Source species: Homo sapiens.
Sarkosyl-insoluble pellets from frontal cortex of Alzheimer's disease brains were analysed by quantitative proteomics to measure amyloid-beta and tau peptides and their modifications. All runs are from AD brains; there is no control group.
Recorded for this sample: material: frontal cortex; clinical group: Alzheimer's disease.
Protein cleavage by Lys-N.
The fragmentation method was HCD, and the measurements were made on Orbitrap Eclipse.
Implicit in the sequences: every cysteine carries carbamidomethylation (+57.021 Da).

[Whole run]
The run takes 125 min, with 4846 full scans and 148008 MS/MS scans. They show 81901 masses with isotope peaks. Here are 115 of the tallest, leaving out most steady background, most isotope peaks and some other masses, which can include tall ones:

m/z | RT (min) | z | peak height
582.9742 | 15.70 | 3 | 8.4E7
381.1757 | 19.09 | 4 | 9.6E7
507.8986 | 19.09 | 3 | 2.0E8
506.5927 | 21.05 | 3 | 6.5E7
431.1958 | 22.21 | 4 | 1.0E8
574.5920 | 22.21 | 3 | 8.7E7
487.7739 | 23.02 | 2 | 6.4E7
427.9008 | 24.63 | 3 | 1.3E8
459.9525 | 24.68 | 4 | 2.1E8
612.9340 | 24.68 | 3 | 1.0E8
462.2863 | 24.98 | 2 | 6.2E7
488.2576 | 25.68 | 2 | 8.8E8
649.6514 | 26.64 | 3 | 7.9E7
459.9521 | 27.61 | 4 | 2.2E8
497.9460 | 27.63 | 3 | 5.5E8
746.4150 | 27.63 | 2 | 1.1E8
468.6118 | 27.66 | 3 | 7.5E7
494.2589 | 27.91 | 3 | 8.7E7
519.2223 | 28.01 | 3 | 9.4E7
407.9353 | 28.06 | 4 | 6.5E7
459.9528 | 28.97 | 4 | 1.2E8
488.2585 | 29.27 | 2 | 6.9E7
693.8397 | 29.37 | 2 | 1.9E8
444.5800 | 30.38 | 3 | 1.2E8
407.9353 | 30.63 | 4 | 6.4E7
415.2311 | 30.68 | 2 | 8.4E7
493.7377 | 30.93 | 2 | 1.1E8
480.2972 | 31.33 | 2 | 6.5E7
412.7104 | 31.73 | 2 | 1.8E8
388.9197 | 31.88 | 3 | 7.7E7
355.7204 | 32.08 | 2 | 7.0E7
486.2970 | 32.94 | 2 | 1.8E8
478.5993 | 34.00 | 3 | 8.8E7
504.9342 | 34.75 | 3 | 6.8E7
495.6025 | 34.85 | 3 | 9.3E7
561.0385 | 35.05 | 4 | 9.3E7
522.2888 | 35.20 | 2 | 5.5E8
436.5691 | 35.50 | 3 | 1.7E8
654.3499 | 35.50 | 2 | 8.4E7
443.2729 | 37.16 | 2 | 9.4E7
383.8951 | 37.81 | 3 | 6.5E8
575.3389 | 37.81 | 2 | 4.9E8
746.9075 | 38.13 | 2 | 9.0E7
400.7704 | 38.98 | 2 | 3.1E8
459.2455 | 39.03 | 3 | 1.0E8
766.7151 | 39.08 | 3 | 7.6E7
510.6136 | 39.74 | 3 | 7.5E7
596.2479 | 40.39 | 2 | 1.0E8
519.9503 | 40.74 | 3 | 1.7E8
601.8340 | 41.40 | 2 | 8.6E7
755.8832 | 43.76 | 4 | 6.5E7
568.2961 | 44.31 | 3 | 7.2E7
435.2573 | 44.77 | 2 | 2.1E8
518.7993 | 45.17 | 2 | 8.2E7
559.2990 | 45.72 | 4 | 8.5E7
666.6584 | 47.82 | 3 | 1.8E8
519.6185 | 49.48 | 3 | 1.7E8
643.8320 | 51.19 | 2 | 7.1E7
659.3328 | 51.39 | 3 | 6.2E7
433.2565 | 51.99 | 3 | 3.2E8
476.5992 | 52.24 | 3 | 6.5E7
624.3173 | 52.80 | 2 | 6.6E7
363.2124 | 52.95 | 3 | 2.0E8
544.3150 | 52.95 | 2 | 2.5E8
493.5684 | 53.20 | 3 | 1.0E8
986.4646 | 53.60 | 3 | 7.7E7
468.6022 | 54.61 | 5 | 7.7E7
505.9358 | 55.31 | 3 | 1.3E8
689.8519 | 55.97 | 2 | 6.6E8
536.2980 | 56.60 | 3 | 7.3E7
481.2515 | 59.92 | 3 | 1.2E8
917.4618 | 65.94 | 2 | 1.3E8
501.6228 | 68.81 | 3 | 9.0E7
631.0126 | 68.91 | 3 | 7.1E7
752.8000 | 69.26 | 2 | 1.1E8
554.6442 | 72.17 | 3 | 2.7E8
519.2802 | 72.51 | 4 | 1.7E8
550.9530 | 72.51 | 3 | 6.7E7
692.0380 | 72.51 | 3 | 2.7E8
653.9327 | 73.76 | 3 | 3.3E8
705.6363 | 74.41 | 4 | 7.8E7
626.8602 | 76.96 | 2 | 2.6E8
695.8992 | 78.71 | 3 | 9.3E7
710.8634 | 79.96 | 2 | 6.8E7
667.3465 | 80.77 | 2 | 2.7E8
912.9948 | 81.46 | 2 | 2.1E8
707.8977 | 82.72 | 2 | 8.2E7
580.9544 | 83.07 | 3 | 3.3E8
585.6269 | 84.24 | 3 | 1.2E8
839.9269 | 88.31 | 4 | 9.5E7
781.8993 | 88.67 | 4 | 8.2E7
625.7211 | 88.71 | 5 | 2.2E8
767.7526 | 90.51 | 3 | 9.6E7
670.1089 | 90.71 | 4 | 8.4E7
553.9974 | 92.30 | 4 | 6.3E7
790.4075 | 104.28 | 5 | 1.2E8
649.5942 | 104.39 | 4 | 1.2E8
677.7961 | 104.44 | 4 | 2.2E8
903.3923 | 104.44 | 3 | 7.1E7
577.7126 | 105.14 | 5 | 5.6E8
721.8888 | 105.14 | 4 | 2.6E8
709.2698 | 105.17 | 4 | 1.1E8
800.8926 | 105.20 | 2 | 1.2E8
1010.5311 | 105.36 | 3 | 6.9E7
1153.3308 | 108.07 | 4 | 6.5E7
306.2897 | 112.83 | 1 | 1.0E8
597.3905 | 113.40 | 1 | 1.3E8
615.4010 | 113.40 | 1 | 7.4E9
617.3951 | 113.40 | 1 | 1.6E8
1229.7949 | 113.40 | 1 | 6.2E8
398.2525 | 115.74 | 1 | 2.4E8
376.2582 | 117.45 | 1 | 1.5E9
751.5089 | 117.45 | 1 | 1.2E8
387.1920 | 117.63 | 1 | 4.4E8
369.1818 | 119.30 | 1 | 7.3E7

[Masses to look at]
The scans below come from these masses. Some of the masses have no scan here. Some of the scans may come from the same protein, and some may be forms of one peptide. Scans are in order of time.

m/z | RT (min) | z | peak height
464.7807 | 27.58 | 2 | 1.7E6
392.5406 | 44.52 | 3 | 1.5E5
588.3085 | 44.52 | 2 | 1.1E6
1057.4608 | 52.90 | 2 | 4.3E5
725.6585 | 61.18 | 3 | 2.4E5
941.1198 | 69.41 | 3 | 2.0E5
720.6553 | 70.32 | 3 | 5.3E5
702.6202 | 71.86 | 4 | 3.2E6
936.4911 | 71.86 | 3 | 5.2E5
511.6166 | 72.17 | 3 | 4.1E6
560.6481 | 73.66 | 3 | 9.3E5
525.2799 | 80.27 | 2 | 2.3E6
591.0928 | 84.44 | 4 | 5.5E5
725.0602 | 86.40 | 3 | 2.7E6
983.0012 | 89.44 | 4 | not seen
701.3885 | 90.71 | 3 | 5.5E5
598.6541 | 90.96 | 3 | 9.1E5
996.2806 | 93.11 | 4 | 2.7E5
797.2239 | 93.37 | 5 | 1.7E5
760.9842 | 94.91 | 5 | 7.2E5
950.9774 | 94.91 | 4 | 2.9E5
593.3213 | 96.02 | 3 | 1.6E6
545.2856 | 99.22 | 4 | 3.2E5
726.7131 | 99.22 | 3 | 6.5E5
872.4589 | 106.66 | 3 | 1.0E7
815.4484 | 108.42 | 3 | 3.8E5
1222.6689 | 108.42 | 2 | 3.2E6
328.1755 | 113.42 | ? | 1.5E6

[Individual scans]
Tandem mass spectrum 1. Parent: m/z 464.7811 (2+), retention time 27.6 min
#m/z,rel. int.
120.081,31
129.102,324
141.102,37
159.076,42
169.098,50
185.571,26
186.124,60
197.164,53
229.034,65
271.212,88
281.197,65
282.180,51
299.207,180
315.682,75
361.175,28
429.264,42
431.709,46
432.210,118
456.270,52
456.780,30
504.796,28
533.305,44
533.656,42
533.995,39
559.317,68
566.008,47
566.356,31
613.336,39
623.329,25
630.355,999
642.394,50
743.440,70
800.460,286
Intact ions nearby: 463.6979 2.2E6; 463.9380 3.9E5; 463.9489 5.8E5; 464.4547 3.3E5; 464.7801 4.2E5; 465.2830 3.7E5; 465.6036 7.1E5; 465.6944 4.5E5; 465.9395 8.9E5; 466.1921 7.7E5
Likeliest peptide: KGIPSSLRA [good, 95%]
From: TBC1 domain family member 10B (TBC1D10B, Q4KMP7)
Labelled peaks:
y6	630.355
y8	800.460
b3	299.207
a3	271.212
y6^2	315.682
y7	743.440
b3-H2O	281.197
b2	186.124
prec-NH3^2	456.270
b3-NH3	282.180
b2-NH3	169.098
y5	533.305
y6-NH3	613.336

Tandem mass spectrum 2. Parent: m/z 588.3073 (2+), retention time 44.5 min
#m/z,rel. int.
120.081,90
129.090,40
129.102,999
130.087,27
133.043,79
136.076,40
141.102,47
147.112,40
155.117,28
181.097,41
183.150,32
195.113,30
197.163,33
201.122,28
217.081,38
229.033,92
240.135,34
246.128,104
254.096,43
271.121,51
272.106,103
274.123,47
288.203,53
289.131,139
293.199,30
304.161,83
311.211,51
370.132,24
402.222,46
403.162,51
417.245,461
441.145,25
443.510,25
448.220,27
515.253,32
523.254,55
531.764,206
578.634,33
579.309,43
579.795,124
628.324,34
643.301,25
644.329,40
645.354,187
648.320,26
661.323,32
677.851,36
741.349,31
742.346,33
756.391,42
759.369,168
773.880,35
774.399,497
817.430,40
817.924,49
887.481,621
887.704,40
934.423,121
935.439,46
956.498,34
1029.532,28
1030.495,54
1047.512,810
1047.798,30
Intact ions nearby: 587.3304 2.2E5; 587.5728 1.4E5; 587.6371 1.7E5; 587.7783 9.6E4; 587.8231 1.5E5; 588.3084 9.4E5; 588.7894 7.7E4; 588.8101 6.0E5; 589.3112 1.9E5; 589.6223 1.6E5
Likeliest peptide: KCIELDERL [firm, 99%]
From: COP9 signalosome complex subunit 3 (COPS3, Q9UNS2)
Labelled peaks:
y8	1047.512
y7	887.481
y6	774.399
y3	417.245
y5	645.354
b6	759.369
b2	289.131
prec-NH3^2	579.795
internal CI-CO	246.128
b2-NH3	272.106
immonium C(cam)	133.043
y8-NH3	1030.495
y2	288.203
b2-H2O	271.121
internal CIE	403.162
internal CI	274.123
y6-H2O	756.391
y5-NH3	628.324
b6-NH3	742.346

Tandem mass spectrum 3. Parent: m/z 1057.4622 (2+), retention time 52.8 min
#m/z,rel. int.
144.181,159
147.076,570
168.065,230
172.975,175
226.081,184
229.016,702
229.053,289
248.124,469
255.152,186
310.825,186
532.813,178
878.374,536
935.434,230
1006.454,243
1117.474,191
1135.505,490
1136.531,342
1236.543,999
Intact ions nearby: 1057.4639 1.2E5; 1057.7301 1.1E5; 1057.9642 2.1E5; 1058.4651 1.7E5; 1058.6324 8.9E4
Likeliest peptide: KICEQFEAETPTDSETTQ [good, 90%]
From: Peroxisomal biogenesis factor 19 (PEX19, P40855)
Labelled peaks:
b10	1236.543
y1	147.076
y8	878.374
b9	1135.505
y2	248.124
b8	1006.454
b7	935.434

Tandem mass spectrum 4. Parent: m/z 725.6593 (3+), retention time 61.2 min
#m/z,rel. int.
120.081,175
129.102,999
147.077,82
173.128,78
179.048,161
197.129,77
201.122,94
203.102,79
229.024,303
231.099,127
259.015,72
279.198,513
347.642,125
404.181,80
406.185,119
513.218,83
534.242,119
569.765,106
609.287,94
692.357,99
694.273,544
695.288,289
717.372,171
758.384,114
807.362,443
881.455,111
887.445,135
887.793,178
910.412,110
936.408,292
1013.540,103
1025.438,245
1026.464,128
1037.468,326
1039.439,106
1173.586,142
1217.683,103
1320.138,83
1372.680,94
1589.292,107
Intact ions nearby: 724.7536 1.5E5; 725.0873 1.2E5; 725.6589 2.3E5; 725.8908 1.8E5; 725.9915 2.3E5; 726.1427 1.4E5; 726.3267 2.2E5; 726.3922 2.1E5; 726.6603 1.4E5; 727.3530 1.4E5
Likeliest peptide: KM[Oxidation]TNGFSGADLTEICQRAC [firm, 99%]
From: Transitional endoplasmic reticulum ATPase (VCP, P55072)
Labelled peaks:
y5	694.273
y6	807.362
y8	1037.468
y7	936.408
b10	1025.438
immonium F	120.081
y1	179.048
y5^2	347.642
y4	534.242
y3	406.185
b9	910.412
b11^2	569.765
b10^2	513.218
y6^2	404.181

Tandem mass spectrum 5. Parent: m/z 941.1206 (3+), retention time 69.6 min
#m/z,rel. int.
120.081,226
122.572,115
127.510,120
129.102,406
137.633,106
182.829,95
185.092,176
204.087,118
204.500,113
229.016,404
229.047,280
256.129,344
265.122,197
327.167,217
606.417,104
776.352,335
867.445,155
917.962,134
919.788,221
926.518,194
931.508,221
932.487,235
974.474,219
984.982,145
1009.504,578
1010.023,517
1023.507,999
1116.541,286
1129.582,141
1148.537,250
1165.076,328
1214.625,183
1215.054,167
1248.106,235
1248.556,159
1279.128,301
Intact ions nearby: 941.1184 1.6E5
Likeliest peptide: [Acetyl]-AAAAAQGGGGGEPRRTEGVGPGVPGEVEM[Oxidation]V [good, 90%]
From: Mitogen-activated protein kinase 3 (MAPK3, P27361)
Labelled peaks:
b23^2	1023.507
b3	256.129
y7	776.352
b26^2	1165.076
b28^2	1279.128
y18-H2O^2	932.487
y26^2	1248.106
prec-CH4SO^3	919.788
b4	327.167
y2	265.122
b2	185.092

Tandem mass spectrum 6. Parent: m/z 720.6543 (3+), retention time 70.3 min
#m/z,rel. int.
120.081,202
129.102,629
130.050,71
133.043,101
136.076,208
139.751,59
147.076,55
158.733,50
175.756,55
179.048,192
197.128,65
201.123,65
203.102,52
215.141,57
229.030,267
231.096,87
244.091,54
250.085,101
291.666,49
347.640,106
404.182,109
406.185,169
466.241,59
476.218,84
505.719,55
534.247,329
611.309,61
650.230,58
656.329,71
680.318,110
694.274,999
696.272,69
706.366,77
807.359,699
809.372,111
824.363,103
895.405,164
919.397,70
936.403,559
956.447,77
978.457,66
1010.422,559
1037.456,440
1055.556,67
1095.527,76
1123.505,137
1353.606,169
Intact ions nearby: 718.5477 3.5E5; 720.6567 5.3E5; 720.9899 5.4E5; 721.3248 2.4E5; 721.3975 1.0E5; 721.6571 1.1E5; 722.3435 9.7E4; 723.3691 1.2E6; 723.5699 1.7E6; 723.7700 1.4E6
Compared with scan 4, this peptide measures about 15.01 Da lighter. Shared peaks include scan 4's y3, y4, y5, y5^2, y6, y6^2, y7 and y8. Moved by the same mass, divided by the ion's charge: that scan's b9 to 895.405, b10 to 1010.422, b10^2 to 505.719.
Likeliest peptide: KMTN[Deamidated]GFSGADLTEICQRAC [good, 95%]
From: Transitional endoplasmic reticulum ATPase (VCP, P55072)
Labelled peaks:
y5	694.274
y6	807.359
y7	936.403
b10	1010.422
y8	1037.456
y4	534.247
immonium F	120.081
y1	179.048
y3	406.185
b13	1353.606
b9	895.405
b11	1123.505
b6	680.318
y6^2	404.182
y5^2	347.640
b8	824.363
y2	250.085
immonium C(cam)	133.043
internal TE	231.096
b4	476.218
internal LT-H2O	197.128
internal LT	215.141
b10^2	505.719
internal GAD	244.091
internal TE-CO	203.102

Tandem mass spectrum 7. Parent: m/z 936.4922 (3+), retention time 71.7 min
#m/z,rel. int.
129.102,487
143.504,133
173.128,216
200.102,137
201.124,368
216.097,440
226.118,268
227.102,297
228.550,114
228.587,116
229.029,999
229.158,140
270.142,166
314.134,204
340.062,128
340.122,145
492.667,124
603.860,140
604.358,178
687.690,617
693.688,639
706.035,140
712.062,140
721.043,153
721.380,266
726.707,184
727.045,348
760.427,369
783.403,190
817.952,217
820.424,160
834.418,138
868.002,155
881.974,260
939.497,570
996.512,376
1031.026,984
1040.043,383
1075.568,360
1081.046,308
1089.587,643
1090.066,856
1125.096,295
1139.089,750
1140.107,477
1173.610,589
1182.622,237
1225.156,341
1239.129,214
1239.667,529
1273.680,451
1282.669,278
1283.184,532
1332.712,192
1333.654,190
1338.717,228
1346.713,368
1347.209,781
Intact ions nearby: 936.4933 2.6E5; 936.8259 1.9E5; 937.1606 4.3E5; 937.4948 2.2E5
Likeliest peptide: KNRPNRLIVDEAINEDNSVVSLSQP [firm, 99%]
From: Transitional endoplasmic reticulum ATPase (VCP, P55072)
Labelled peaks:
b18-H2O^2	1031.026
b24^2 iso1	1347.209
b20^2	1139.089
b19^2	1089.587
b21-H2O^2	1173.610
b16^2	939.497
y23^2	1283.184
b23-H2O^2	1273.680
internal SQ	216.097
b18^2	1040.043
b17^2	996.512
b13^2	760.427
internal SL	201.124
b24^2	1346.713
b19-NH3^2	1081.046
y2-NH3	227.102
b23^2	1282.669
b2-NH3	226.118
b15^2	881.974
b21^2	1182.622
internal SL-CO	173.128
y3-NH3	314.134
b10^2 iso1	604.358
b10^2	603.860

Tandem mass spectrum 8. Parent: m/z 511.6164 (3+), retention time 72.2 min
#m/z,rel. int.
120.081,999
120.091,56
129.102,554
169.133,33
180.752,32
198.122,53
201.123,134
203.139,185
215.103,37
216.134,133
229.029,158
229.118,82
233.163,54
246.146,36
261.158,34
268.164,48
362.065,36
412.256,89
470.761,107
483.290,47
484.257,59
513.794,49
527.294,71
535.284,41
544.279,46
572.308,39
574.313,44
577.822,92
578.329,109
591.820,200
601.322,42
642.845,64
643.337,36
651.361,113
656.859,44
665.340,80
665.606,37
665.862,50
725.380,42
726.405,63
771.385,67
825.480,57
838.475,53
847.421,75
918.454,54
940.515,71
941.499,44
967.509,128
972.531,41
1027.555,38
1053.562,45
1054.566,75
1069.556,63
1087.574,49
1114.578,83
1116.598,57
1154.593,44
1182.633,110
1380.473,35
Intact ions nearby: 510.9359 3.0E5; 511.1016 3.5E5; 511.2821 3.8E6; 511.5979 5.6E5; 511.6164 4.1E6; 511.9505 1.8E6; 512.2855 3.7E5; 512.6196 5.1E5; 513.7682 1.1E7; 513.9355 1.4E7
Likeliest peptide: KSPVAKDVDLEFLA via the M+1 peak [firm, 99%]
From: Transitional endoplasmic reticulum ATPase (VCP, P55072)
Labelled peaks:
immonium F	120.081
b11^2	591.820
y2	203.139
internal DL-CO	201.123
b2	216.134
b11	1182.633
b9^2	470.761
b4	412.256
internal DL	229.118
b9	940.515
b10^2	527.294
b7	726.405
b8	825.480
internal FL-CO	233.163
b2-H2O	198.122
internal PVA	268.164
b5	483.290
y5-H2O	574.313
y11-H2O^2	601.322
internal DV	215.103
internal FL	261.158

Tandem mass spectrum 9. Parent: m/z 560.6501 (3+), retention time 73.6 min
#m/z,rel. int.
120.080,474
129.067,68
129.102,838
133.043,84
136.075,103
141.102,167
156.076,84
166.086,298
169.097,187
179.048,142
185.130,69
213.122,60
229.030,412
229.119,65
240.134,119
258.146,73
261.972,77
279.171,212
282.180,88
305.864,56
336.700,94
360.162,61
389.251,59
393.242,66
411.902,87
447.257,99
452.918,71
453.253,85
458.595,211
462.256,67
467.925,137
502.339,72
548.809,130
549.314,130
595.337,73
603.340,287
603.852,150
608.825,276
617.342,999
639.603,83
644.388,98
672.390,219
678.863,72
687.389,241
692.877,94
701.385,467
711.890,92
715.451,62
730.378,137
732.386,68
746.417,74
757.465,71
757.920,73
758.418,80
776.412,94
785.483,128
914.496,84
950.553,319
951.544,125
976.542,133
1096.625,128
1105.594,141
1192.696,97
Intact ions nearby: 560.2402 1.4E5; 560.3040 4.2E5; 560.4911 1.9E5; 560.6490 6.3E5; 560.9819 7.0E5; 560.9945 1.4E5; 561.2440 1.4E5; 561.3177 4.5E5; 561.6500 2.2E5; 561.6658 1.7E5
Likeliest peptide: KEMVELPLRHPALF [firm, 99%]
From: Transitional endoplasmic reticulum ATPase (VCP, P55072)
Labelled peaks:
b10^2	617.342
immonium F	120.080
b12^2	701.385
y8	950.553
y1	166.086
b10-NH3^2	608.825
internal PLRHPA	672.390
y2	279.171
internal PA	169.097
internal PA-CO	141.102
b6	730.378
b9^2	548.809
b9^2 iso1	549.314
b9	1096.625
b2-H2O	240.134
y4	447.257
y10	1192.696
y13^2	776.412
b12-NH3^2	692.877
y12^2	711.890
internal PAL	282.180
b13^2 iso1	758.418
b13^2	757.920
b2	258.146
internal AL	185.130
b8-NH3^2	462.256
internal VE	229.119

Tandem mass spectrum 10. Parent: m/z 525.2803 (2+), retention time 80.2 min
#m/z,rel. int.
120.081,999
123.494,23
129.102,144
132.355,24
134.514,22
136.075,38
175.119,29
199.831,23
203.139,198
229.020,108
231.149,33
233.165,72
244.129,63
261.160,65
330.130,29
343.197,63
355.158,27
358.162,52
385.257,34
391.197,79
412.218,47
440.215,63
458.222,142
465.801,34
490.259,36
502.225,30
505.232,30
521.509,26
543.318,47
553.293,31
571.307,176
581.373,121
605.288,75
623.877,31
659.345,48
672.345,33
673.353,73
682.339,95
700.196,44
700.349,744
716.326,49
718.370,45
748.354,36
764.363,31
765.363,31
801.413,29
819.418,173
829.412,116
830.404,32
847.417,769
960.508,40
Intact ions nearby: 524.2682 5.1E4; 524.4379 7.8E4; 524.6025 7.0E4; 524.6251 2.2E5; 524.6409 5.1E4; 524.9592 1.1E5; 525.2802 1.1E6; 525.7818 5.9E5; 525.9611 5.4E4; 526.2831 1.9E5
Likeliest peptide: KDVDLEFLA [firm, 99%]
From: Transitional endoplasmic reticulum ATPase (VCP, P55072)
Labelled peaks:
immonium F	120.081
b7	847.417
b6	700.349
y2	203.139
b5	571.307
a7	819.418
b4	458.222
b7-H2O	829.412
b6-H2O	682.339
internal FL-CO	233.165
internal FL	261.160
b3	343.197
b4-H2O	440.215
b2	244.129
internal DLE	358.162
b8	960.508
b5-H2O	553.293
internal DLEF	505.232
internal DVD	330.130

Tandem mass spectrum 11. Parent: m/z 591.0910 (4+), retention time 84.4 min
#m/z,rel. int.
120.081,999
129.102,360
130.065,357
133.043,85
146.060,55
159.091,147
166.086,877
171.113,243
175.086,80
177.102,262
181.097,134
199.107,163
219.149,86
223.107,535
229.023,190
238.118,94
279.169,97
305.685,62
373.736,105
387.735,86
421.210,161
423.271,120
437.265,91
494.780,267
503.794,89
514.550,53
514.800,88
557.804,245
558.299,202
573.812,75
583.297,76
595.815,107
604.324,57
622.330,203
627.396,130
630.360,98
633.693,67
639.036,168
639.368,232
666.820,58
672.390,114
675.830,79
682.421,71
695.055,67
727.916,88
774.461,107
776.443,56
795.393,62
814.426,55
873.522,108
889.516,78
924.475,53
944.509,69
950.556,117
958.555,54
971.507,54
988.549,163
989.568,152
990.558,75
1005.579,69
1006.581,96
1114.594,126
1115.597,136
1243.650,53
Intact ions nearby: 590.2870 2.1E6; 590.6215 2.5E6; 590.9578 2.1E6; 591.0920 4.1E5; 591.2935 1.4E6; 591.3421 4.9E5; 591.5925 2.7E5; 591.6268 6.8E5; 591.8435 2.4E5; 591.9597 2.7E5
Against scan 9, the neutral mass is about 681.41 Da heavier. Recurring here: scan 9's y1, y2 and y8. Moved by the same mass, divided by the ion's charge: that scan's b9^2 to 889.516 (b15^2 here).
Likeliest peptide: KQLAQIKEMVELPLRHPALF [good, 90%]
From: Transitional endoplasmic reticulum ATPase (VCP, P55072)
Labelled peaks:
b2-H2O^2	120.081
y1	166.086
b16^3 iso1	639.368
b16^3	639.036
b4-H2O	423.271
y8	950.556
internal PLRHPA	672.390
y2	279.169
b17^2	1006.581
b15^2	889.516
b6	682.421
b18^3	695.055

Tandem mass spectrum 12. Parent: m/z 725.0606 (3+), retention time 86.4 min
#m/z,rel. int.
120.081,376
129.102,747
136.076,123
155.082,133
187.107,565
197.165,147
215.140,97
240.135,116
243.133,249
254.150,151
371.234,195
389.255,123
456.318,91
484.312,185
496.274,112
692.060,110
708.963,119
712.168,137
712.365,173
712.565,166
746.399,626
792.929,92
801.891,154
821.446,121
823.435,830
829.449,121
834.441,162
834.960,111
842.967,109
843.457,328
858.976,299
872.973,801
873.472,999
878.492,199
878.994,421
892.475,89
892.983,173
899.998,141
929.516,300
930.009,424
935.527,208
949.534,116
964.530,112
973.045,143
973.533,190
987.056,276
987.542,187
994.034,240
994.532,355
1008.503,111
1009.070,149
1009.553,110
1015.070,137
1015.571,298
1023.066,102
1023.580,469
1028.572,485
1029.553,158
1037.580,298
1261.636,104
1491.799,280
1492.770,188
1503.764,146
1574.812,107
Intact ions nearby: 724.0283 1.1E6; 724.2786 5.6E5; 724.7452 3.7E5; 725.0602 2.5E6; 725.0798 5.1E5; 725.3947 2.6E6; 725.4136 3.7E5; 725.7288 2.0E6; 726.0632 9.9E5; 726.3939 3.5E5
Likeliest peptide: KELIFQETARFQPGVLEAP [good, 90%]
From: Mitogen-activated protein kinase 3 (MAPK3, P27361)
Labelled peaks:
b15^2 iso1	873.472
b14^2	823.435
b15^2	872.973
b12^2	746.399
y2	187.107
immonium F	120.081
b17^2 iso1	994.532
b16^2	929.516
b12	1491.799
b17^2	994.034
b3	371.234
b4	484.312
b18^2	1029.553
internal PGV	254.150
b2-H2O	240.135
internal PGVLE	496.274
a4	456.318

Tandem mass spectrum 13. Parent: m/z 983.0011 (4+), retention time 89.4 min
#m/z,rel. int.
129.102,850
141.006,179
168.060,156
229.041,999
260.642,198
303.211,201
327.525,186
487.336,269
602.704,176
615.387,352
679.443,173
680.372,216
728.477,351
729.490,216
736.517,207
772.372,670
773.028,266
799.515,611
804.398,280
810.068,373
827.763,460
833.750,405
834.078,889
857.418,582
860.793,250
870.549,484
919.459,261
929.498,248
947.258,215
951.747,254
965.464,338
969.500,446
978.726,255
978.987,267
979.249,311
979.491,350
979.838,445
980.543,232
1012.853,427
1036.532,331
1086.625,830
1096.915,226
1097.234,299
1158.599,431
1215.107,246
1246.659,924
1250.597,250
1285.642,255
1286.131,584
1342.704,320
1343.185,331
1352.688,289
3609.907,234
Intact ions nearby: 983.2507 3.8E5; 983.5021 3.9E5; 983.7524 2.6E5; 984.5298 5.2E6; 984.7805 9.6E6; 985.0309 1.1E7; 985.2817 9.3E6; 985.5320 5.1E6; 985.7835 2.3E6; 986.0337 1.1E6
Likeliest peptide: KLADDVDLEQVANETHGHVGADLAALCSEAALQAIRK [good, 90%]
From: Transitional endoplasmic reticulum ATPase (VCP, P55072)
Labelled peaks:
y11	1246.659
b24^3 iso1	834.078
y1-H2O	129.102
y10	1086.625
b22^3	772.372
y7	799.515
b25^3	857.418
y8	870.549
b24^3	833.750
b23^3	810.068
y5	615.387
y6	728.477
y26-H2O^2	1343.185
y12-NH3	1342.704
y4	487.336
prec-NH3^4	978.726
b25^2	1285.642
y18^2	929.498
y12^2	680.372
y2	303.211

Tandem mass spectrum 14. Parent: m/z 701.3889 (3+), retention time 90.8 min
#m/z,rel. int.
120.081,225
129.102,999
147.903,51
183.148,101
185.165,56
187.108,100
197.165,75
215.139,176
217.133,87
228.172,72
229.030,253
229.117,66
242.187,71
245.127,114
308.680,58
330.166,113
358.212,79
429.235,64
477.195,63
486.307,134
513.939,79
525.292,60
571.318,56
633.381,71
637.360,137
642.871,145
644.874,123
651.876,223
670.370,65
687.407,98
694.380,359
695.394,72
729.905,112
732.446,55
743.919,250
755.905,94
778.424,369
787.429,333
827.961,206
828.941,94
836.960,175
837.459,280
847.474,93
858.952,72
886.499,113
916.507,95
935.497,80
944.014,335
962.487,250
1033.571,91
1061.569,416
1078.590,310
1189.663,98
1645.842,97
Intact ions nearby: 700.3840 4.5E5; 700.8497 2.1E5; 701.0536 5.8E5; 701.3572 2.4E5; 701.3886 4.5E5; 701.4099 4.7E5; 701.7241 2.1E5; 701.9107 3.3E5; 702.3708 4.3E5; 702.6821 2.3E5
Likeliest peptide: unassigned

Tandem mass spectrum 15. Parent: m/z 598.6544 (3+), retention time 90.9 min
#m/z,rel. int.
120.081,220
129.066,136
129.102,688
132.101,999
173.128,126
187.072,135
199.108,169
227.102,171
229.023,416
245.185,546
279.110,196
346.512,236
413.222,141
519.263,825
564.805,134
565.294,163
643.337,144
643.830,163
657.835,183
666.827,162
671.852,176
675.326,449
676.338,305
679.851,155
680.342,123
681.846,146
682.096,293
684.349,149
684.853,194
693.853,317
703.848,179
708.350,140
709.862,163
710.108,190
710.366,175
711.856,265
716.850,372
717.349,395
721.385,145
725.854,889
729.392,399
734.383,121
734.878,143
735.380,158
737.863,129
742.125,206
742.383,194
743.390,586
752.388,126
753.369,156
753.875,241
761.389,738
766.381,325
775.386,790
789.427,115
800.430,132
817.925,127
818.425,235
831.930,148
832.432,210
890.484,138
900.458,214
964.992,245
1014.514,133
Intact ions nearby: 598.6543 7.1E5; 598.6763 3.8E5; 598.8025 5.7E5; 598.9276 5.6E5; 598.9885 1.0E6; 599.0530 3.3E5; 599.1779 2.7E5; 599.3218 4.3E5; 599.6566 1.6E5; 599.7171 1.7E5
Likeliest peptide: KM[Oxidation]DELQLFRGDTVLL [good, 90%]
From: Transitional endoplasmic reticulum ATPase (VCP, P55072)
Labelled peaks:
y1	132.101
b12^2	725.854
b13^2	775.386
y2	245.185
b11^2	675.326
b12-H2O^2 iso1	717.349
b12-H2O^2	716.850
b13-H2O^2	766.381
immonium F	120.081
b14^2 iso1	832.432
b14^2	831.930

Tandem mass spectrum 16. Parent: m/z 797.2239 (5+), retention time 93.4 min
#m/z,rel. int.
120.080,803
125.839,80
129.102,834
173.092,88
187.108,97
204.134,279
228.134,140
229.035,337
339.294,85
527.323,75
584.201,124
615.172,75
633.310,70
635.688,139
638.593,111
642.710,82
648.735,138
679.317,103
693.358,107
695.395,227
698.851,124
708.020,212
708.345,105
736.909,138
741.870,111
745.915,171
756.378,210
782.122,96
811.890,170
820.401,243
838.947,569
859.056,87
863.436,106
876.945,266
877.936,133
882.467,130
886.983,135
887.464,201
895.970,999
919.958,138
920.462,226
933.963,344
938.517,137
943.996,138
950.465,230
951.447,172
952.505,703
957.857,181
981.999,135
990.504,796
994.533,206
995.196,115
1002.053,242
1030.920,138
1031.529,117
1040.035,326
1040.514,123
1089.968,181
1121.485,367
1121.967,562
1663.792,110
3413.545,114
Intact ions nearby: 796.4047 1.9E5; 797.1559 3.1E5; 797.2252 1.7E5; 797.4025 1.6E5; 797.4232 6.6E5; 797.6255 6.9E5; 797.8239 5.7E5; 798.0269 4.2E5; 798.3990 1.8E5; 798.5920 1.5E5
Likeliest peptide: KTIATSQNRIYLTADNLVLNLQDESFTRGSDSLIKG [good, 90%]
From: Prohibitin-2 (PHB2, Q99623)
Labelled peaks:
b16^2	895.970
immonium F	120.080
y18^2	990.504
b17^2	952.505
b15^2	838.947
y17^2	933.963
y19^2	1040.035
y2	204.134
y16^2	876.945
y15^2	820.401
b18^2	1002.053
b12^2	695.395
y14^2	756.378
b16-NH3^2	887.464
b13^2	745.915
y15-NH3^2	811.890
internal NL	228.134
b13-H2O^2	736.909
b17-NH3^2	943.996
b16-H2O^2	886.983
y18-NH3^2	981.999
y13^2	698.851
y19-NH3^2	1031.529
y2-NH3	187.108
internal AT	173.092

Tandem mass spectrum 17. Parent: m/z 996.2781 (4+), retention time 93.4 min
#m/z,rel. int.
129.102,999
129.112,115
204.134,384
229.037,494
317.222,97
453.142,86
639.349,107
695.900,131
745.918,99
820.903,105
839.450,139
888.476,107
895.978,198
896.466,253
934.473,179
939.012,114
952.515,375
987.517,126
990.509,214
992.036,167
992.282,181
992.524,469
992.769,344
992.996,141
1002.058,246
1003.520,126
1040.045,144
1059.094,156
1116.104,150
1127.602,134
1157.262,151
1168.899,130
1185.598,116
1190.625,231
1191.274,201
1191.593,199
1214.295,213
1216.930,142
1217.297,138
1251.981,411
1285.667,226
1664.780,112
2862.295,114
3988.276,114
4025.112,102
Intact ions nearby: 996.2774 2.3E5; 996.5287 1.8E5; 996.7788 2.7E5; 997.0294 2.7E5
Same neutral mass as scan 16, in a different charge state and at about the same time. Recurring here: that scan's b13^2, b16^2, b17^2, b18^2, y2, y18^2 and y19^2.
Likeliest peptide: KTIATSQNRIYLTADNLVLNLQDESFTRGSDSLIKG [tentative, 60%]
From: Prohibitin-2 (PHB2, Q99623), if the peptide is right
Labelled peaks:
prec-NH3^4 iso2	992.524
y2	204.134
b17^2	952.515
prec-NH3^4 iso3	992.769
b18^2	1002.058
y18^2	990.509
b16^2	895.978
prec-NH3^4 iso1	992.282
prec-NH3^4	992.036
y19^2	1040.045
y30^3	1127.602
b13^2	745.918
y3	317.222

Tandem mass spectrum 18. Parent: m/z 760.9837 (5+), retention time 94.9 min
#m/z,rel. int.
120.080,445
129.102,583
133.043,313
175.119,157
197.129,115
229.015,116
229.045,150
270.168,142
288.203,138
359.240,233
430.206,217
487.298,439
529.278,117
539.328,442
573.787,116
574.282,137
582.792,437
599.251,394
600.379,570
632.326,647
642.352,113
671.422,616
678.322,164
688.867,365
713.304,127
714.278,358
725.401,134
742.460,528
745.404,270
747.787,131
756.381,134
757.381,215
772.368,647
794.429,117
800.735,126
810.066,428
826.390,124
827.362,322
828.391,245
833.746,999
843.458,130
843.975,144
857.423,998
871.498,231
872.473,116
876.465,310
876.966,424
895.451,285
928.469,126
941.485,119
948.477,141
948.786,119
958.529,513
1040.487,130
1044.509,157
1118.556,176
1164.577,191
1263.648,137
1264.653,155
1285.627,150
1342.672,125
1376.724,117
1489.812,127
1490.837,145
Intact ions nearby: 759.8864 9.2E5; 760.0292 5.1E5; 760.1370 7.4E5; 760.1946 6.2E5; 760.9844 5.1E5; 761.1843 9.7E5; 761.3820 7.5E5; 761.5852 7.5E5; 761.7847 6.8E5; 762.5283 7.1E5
Relative to scan 13, this peptide measures about 128.09 Da lighter. Recurring here: scan 13's b22^3, b23^3, b24^3, b25^2 and b25^3. Moved by the same mass: that scan's y2 to 175.119 (y1 here), y4 to 359.240 (y3 here), y5 to 487.298 (y4 here), y6 to 600.379 (y5 here), y7 to 671.422 (y6 here).
Likeliest peptide: KLADDVDLEQVANETHGHVGADLAALCSEAALQAIR [good, 90%]
From: Transitional endoplasmic reticulum ATPase (VCP, P55072)
Labelled peaks:
b24^3	833.746
b25^3	857.423
b22^3	772.368
y6	671.422
y5	600.379
y7	742.460
y9	958.529
y4	487.298
b23^3	810.066
immonium C(cam)	133.043
y3	359.240
y8	871.498
b7	757.381
y10	1118.556
y1	175.119
b25^2	1285.627
b27^3	948.477
y2	288.203
b6	642.352

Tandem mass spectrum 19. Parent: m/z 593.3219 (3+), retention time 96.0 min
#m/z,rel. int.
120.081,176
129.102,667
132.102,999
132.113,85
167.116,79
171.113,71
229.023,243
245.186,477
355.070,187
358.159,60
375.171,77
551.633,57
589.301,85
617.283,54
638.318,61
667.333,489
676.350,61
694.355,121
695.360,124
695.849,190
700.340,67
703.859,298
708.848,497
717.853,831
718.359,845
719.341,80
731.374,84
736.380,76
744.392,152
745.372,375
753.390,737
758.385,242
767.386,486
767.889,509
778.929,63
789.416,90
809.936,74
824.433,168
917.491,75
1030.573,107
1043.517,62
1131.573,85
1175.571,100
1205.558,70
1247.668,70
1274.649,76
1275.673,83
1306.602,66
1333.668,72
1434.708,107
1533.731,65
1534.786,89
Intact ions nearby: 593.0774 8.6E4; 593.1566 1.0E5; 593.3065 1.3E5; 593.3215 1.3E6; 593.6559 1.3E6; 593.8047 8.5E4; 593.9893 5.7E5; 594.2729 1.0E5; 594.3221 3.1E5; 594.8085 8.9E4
Relative to scan 15, the neutral mass is about 16.00 Da lighter. Recurring here: scan 15's y1 and y2. Shifted by that mass, divided by the ion's charge: that scan's b11^2 to 667.333, b12^2 to 717.853, b13^2 to 767.386.
Likeliest peptide: KMDELQLFRGDTVLL [good, 90%]
From: Transitional endoplasmic reticulum ATPase (VCP, P55072)
Labelled peaks:
y1	132.102
b12^2 iso1	718.359
b12^2	717.853
b13^2 iso1	767.889
b12-H2O^2	708.848
b11^2	667.333
b13^2	767.386
y2	245.186
b13-H2O^2	758.385
immonium F	120.081
b12	1434.708
b3	375.171
b11	1333.668
internal DEL	358.159

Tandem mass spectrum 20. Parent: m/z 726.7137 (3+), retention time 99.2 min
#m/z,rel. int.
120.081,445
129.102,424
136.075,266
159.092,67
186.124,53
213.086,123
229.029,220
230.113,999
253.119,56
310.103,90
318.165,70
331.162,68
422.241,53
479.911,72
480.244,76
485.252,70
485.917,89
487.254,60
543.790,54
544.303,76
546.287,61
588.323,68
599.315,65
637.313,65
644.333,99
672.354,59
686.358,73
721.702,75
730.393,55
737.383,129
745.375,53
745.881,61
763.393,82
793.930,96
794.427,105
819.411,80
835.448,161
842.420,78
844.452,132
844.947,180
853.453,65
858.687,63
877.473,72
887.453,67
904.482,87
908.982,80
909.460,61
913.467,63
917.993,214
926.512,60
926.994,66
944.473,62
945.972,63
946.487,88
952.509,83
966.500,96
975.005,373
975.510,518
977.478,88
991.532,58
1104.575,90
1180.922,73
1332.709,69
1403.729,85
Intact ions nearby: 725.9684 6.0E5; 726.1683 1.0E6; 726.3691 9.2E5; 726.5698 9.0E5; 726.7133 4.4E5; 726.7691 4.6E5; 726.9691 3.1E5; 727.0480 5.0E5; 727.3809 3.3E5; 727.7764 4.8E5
Likeliest peptide: KSDSKALDLLDRMLTFNPN [good, 90%]
From: Mitogen-activated protein kinase 3 (MAPK3, P27361)
Labelled peaks:
y2	230.113
b17^2 iso1	975.510
immonium F	120.081
b17^2	975.005
b16^2	917.993
b15^2 iso1	844.947
b15-H2O^2	835.448
b15^2	844.452
b13^2	737.383
y2-NH3	213.086
b14^2 iso1	794.427
b14^2	793.930
b17-NH3^2	966.500
b16-H2O^2	908.982
b3	331.162
b6-H2O	599.315
b16-NH3^2	909.460
b5	546.287

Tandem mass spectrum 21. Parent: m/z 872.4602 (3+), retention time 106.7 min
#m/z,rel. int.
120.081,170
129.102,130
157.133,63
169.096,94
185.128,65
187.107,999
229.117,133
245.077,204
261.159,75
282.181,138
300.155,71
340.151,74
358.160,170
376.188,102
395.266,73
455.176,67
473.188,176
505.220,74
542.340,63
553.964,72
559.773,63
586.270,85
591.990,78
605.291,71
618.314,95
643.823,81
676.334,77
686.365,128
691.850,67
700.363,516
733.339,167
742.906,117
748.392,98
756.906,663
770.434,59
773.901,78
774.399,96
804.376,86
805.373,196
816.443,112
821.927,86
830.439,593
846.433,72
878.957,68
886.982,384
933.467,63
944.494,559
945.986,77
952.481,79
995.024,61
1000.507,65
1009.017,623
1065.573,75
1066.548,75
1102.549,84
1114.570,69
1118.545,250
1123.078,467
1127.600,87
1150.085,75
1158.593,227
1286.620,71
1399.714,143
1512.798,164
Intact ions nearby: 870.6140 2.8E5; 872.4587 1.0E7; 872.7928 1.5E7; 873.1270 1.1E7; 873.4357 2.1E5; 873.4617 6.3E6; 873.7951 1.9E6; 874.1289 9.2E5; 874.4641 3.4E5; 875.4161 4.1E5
Likeliest peptide: KAFEEAEKNAPAIIFIDELDAIAP [firm, 99%]
From: Transitional endoplasmic reticulum ATPase (VCP, P55072)
Labelled peaks:
y2	187.107
b14^2	756.906
b18^2	1009.017
b15^2	830.439
b17^2	944.494
b13^2	700.363
b20^2	1123.078
b16^2	886.982
b10	1118.545
b21^2	1158.593
internal DE	245.077
b7	805.373
internal DELD	473.188
internal IDE	358.160
immonium F	120.081
b14	1512.798
b13	1399.714
y3-H2O	282.181
internal ID	229.117
internal FID	376.188
b14-NH3^2	748.392
y2-H2O	169.096
b15-NH3^2	821.927
b12^2	643.823
b6	676.334
internal IF	261.159
b21-NH3^2	1150.085
internal IDE-H2O	340.151
internal PAII	395.266
internal LDA	300.155
b5	605.291
b13-NH3^2	691.850
b18-NH3^2	1000.507
internal AI	185.128
internal AI-CO	157.133
b8	933.467
b10^2	559.773

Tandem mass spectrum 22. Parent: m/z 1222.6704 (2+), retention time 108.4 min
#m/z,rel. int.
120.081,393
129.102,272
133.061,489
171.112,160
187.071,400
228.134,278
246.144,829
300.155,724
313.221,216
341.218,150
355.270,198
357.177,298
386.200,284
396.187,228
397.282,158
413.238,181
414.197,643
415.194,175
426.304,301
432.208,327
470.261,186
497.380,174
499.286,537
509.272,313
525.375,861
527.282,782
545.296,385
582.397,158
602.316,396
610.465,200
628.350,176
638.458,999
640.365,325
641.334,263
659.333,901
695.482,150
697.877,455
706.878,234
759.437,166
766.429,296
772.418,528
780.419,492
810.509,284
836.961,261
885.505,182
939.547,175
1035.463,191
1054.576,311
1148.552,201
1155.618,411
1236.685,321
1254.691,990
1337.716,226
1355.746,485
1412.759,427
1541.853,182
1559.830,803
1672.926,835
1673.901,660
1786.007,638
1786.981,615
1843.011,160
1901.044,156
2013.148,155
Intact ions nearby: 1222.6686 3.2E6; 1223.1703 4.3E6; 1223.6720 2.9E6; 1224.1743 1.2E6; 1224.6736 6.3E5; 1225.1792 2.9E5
Likeliest peptide: KLIAVIGDEDTVTGFLLGGIGELN [firm, 99%]
From: V-type proton ATPase subunit F (ATP6V1F, Q16864)
Labelled peaks:
b6	638.458
b12	1254.691
y7	659.333
b5	525.375
b16	1672.926
y2	246.144
b15	1559.830
y5-H2O	527.282
internal IGE	300.155
y4-H2O	414.197
b17	1786.007
y8	772.418
b15^2	780.419
y1	133.061
b13	1355.746
b14-H2O^2	697.877
b14	1412.759
b11	1155.618
internal GE	187.071
y6	602.316
immonium F	120.081
y5	545.296
y4	432.208
b12-H2O	1236.685
b10	1054.576
b4	426.304
y3-H2O	357.177
b8	810.509
y2-H2O	228.134
b16^2	836.961
b14^2	706.878
b13-H2O	1337.716
a6	610.465
b3	355.270
y9	885.505
internal IGEL	413.238
b9	939.547
a5	497.380
internal AV	171.112
b18	1843.011
internal LIAV	397.282
b20	2013.148
internal AVIG	341.218
b7	695.482

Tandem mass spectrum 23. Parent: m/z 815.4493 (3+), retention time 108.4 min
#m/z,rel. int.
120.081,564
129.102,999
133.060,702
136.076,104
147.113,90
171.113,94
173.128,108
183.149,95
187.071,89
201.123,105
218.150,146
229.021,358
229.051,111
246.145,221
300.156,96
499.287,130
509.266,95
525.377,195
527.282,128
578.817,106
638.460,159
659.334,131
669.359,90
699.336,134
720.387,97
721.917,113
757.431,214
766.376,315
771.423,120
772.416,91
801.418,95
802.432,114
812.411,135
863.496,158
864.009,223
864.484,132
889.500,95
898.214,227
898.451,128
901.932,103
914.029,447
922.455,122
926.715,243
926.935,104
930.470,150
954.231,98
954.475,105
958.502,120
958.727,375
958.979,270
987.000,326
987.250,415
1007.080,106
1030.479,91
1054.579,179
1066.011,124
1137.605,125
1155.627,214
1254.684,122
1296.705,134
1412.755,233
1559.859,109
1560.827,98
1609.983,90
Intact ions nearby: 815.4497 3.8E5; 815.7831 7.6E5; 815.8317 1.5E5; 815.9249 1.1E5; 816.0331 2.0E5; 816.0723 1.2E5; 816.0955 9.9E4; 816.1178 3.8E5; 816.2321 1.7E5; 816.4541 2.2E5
Same neutral mass as scan 22, at another charge and at about the same time. The peaks in common include that scan's b11, b12, b14, b15, y1, y2, y7 and y8.
Likeliest peptide: KLIAVIGDEDTVTGFLLGGIGELN [firm, 99%]
From: V-type proton ATPase subunit F (ATP6V1F, Q16864)
Labelled peaks:
y1	133.060
immonium F	120.081
b14	1412.755
y2	246.145
b11	1155.627
b5	525.377
b10	1054.579
b6	638.460
y7	659.334
y5-H2O	527.282
b11-H2O	1137.605
b12	1254.684
b15-H2O^2	771.423
b15	1559.859
b20^2	1007.080
internal IGE	300.156
y8	772.416
b13-H2O^2	669.359

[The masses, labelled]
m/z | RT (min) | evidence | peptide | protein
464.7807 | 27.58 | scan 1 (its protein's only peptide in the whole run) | KGIPSSLRA | TBC1D10B (rests on one peptide)
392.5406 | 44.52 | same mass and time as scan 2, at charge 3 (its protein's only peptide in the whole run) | KCIELDERL | COPS3 (rests on one peptide)
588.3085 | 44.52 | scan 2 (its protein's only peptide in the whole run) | KCIELDERL | COPS3 (rests on one peptide)
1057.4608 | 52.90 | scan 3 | KICEQFEAETPTDSETTQ | PEX19
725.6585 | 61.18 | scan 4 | KM[Oxidation]TNGFSGADLTEICQRAC | VCP
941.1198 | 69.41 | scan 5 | [Acetyl]-AAAAAQGGGGGEPRRTEGVGPGVPGEVEM[Oxidation]V | MAPK3
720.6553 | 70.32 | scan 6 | KMTN[Deamidated]GFSGADLTEICQRAC | VCP
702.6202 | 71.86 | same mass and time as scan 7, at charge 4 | KNRPNRLIVDEAINEDNSVVSLSQP | VCP
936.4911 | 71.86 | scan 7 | KNRPNRLIVDEAINEDNSVVSLSQP | VCP
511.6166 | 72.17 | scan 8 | KSPVAKDVDLEFLA via the M+1 peak | VCP
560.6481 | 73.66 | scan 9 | KEMVELPLRHPALF | VCP
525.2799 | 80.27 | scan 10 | KDVDLEFLA | VCP
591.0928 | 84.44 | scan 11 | KQLAQIKEMVELPLRHPALF | VCP
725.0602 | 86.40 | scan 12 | KELIFQETARFQPGVLEAP | MAPK3
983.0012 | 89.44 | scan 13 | KLADDVDLEQVANETHGHVGADLAALCSEAALQAIRK | VCP
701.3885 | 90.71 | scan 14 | unlabelled | -
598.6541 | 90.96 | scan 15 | KM[Oxidation]DELQLFRGDTVLL | VCP
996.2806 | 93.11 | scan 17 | KTIATSQNRIYLTADNLVLNLQDESFTRGSDSLIKG (uncertain) | PHB2, if the peptide is right
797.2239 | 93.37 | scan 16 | KTIATSQNRIYLTADNLVLNLQDESFTRGSDSLIKG | PHB2
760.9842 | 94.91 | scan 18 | KLADDVDLEQVANETHGHVGADLAALCSEAALQAIR | VCP
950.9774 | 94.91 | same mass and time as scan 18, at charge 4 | KLADDVDLEQVANETHGHVGADLAALCSEAALQAIR | VCP
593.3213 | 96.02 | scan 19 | KMDELQLFRGDTVLL | VCP
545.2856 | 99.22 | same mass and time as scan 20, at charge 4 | KSDSKALDLLDRMLTFNPN | MAPK3
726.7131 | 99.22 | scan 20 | KSDSKALDLLDRMLTFNPN | MAPK3
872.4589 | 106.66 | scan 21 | KAFEEAEKNAPAIIFIDELDAIAP | VCP
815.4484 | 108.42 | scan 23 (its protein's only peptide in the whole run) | KLIAVIGDEDTVTGFLLGGIGELN | ATP6V1F (rests on one peptide)
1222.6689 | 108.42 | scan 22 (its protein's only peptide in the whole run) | KLIAVIGDEDTVTGFLLGGIGELN | ATP6V1F (rests on one peptide)
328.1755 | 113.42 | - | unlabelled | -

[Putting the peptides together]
- Scans 4, 6, 7, 8, 9, 10, 11, 13, 15, 18, 19 and 21: 10 peptides of Transitional endoplasmic reticulum ATPase (VCP, P55072). These scans cover residues 20-59, 211-230, 288-311, 389-425 and 663-695 of its 806 residues.
- Scans 5, 12 and 20: 3 peptides of Mitogen-activated protein kinase 3 (MAPK3, P27361). These scans cover residues 2-31, 298-316 and 361-379 of its 379 residues.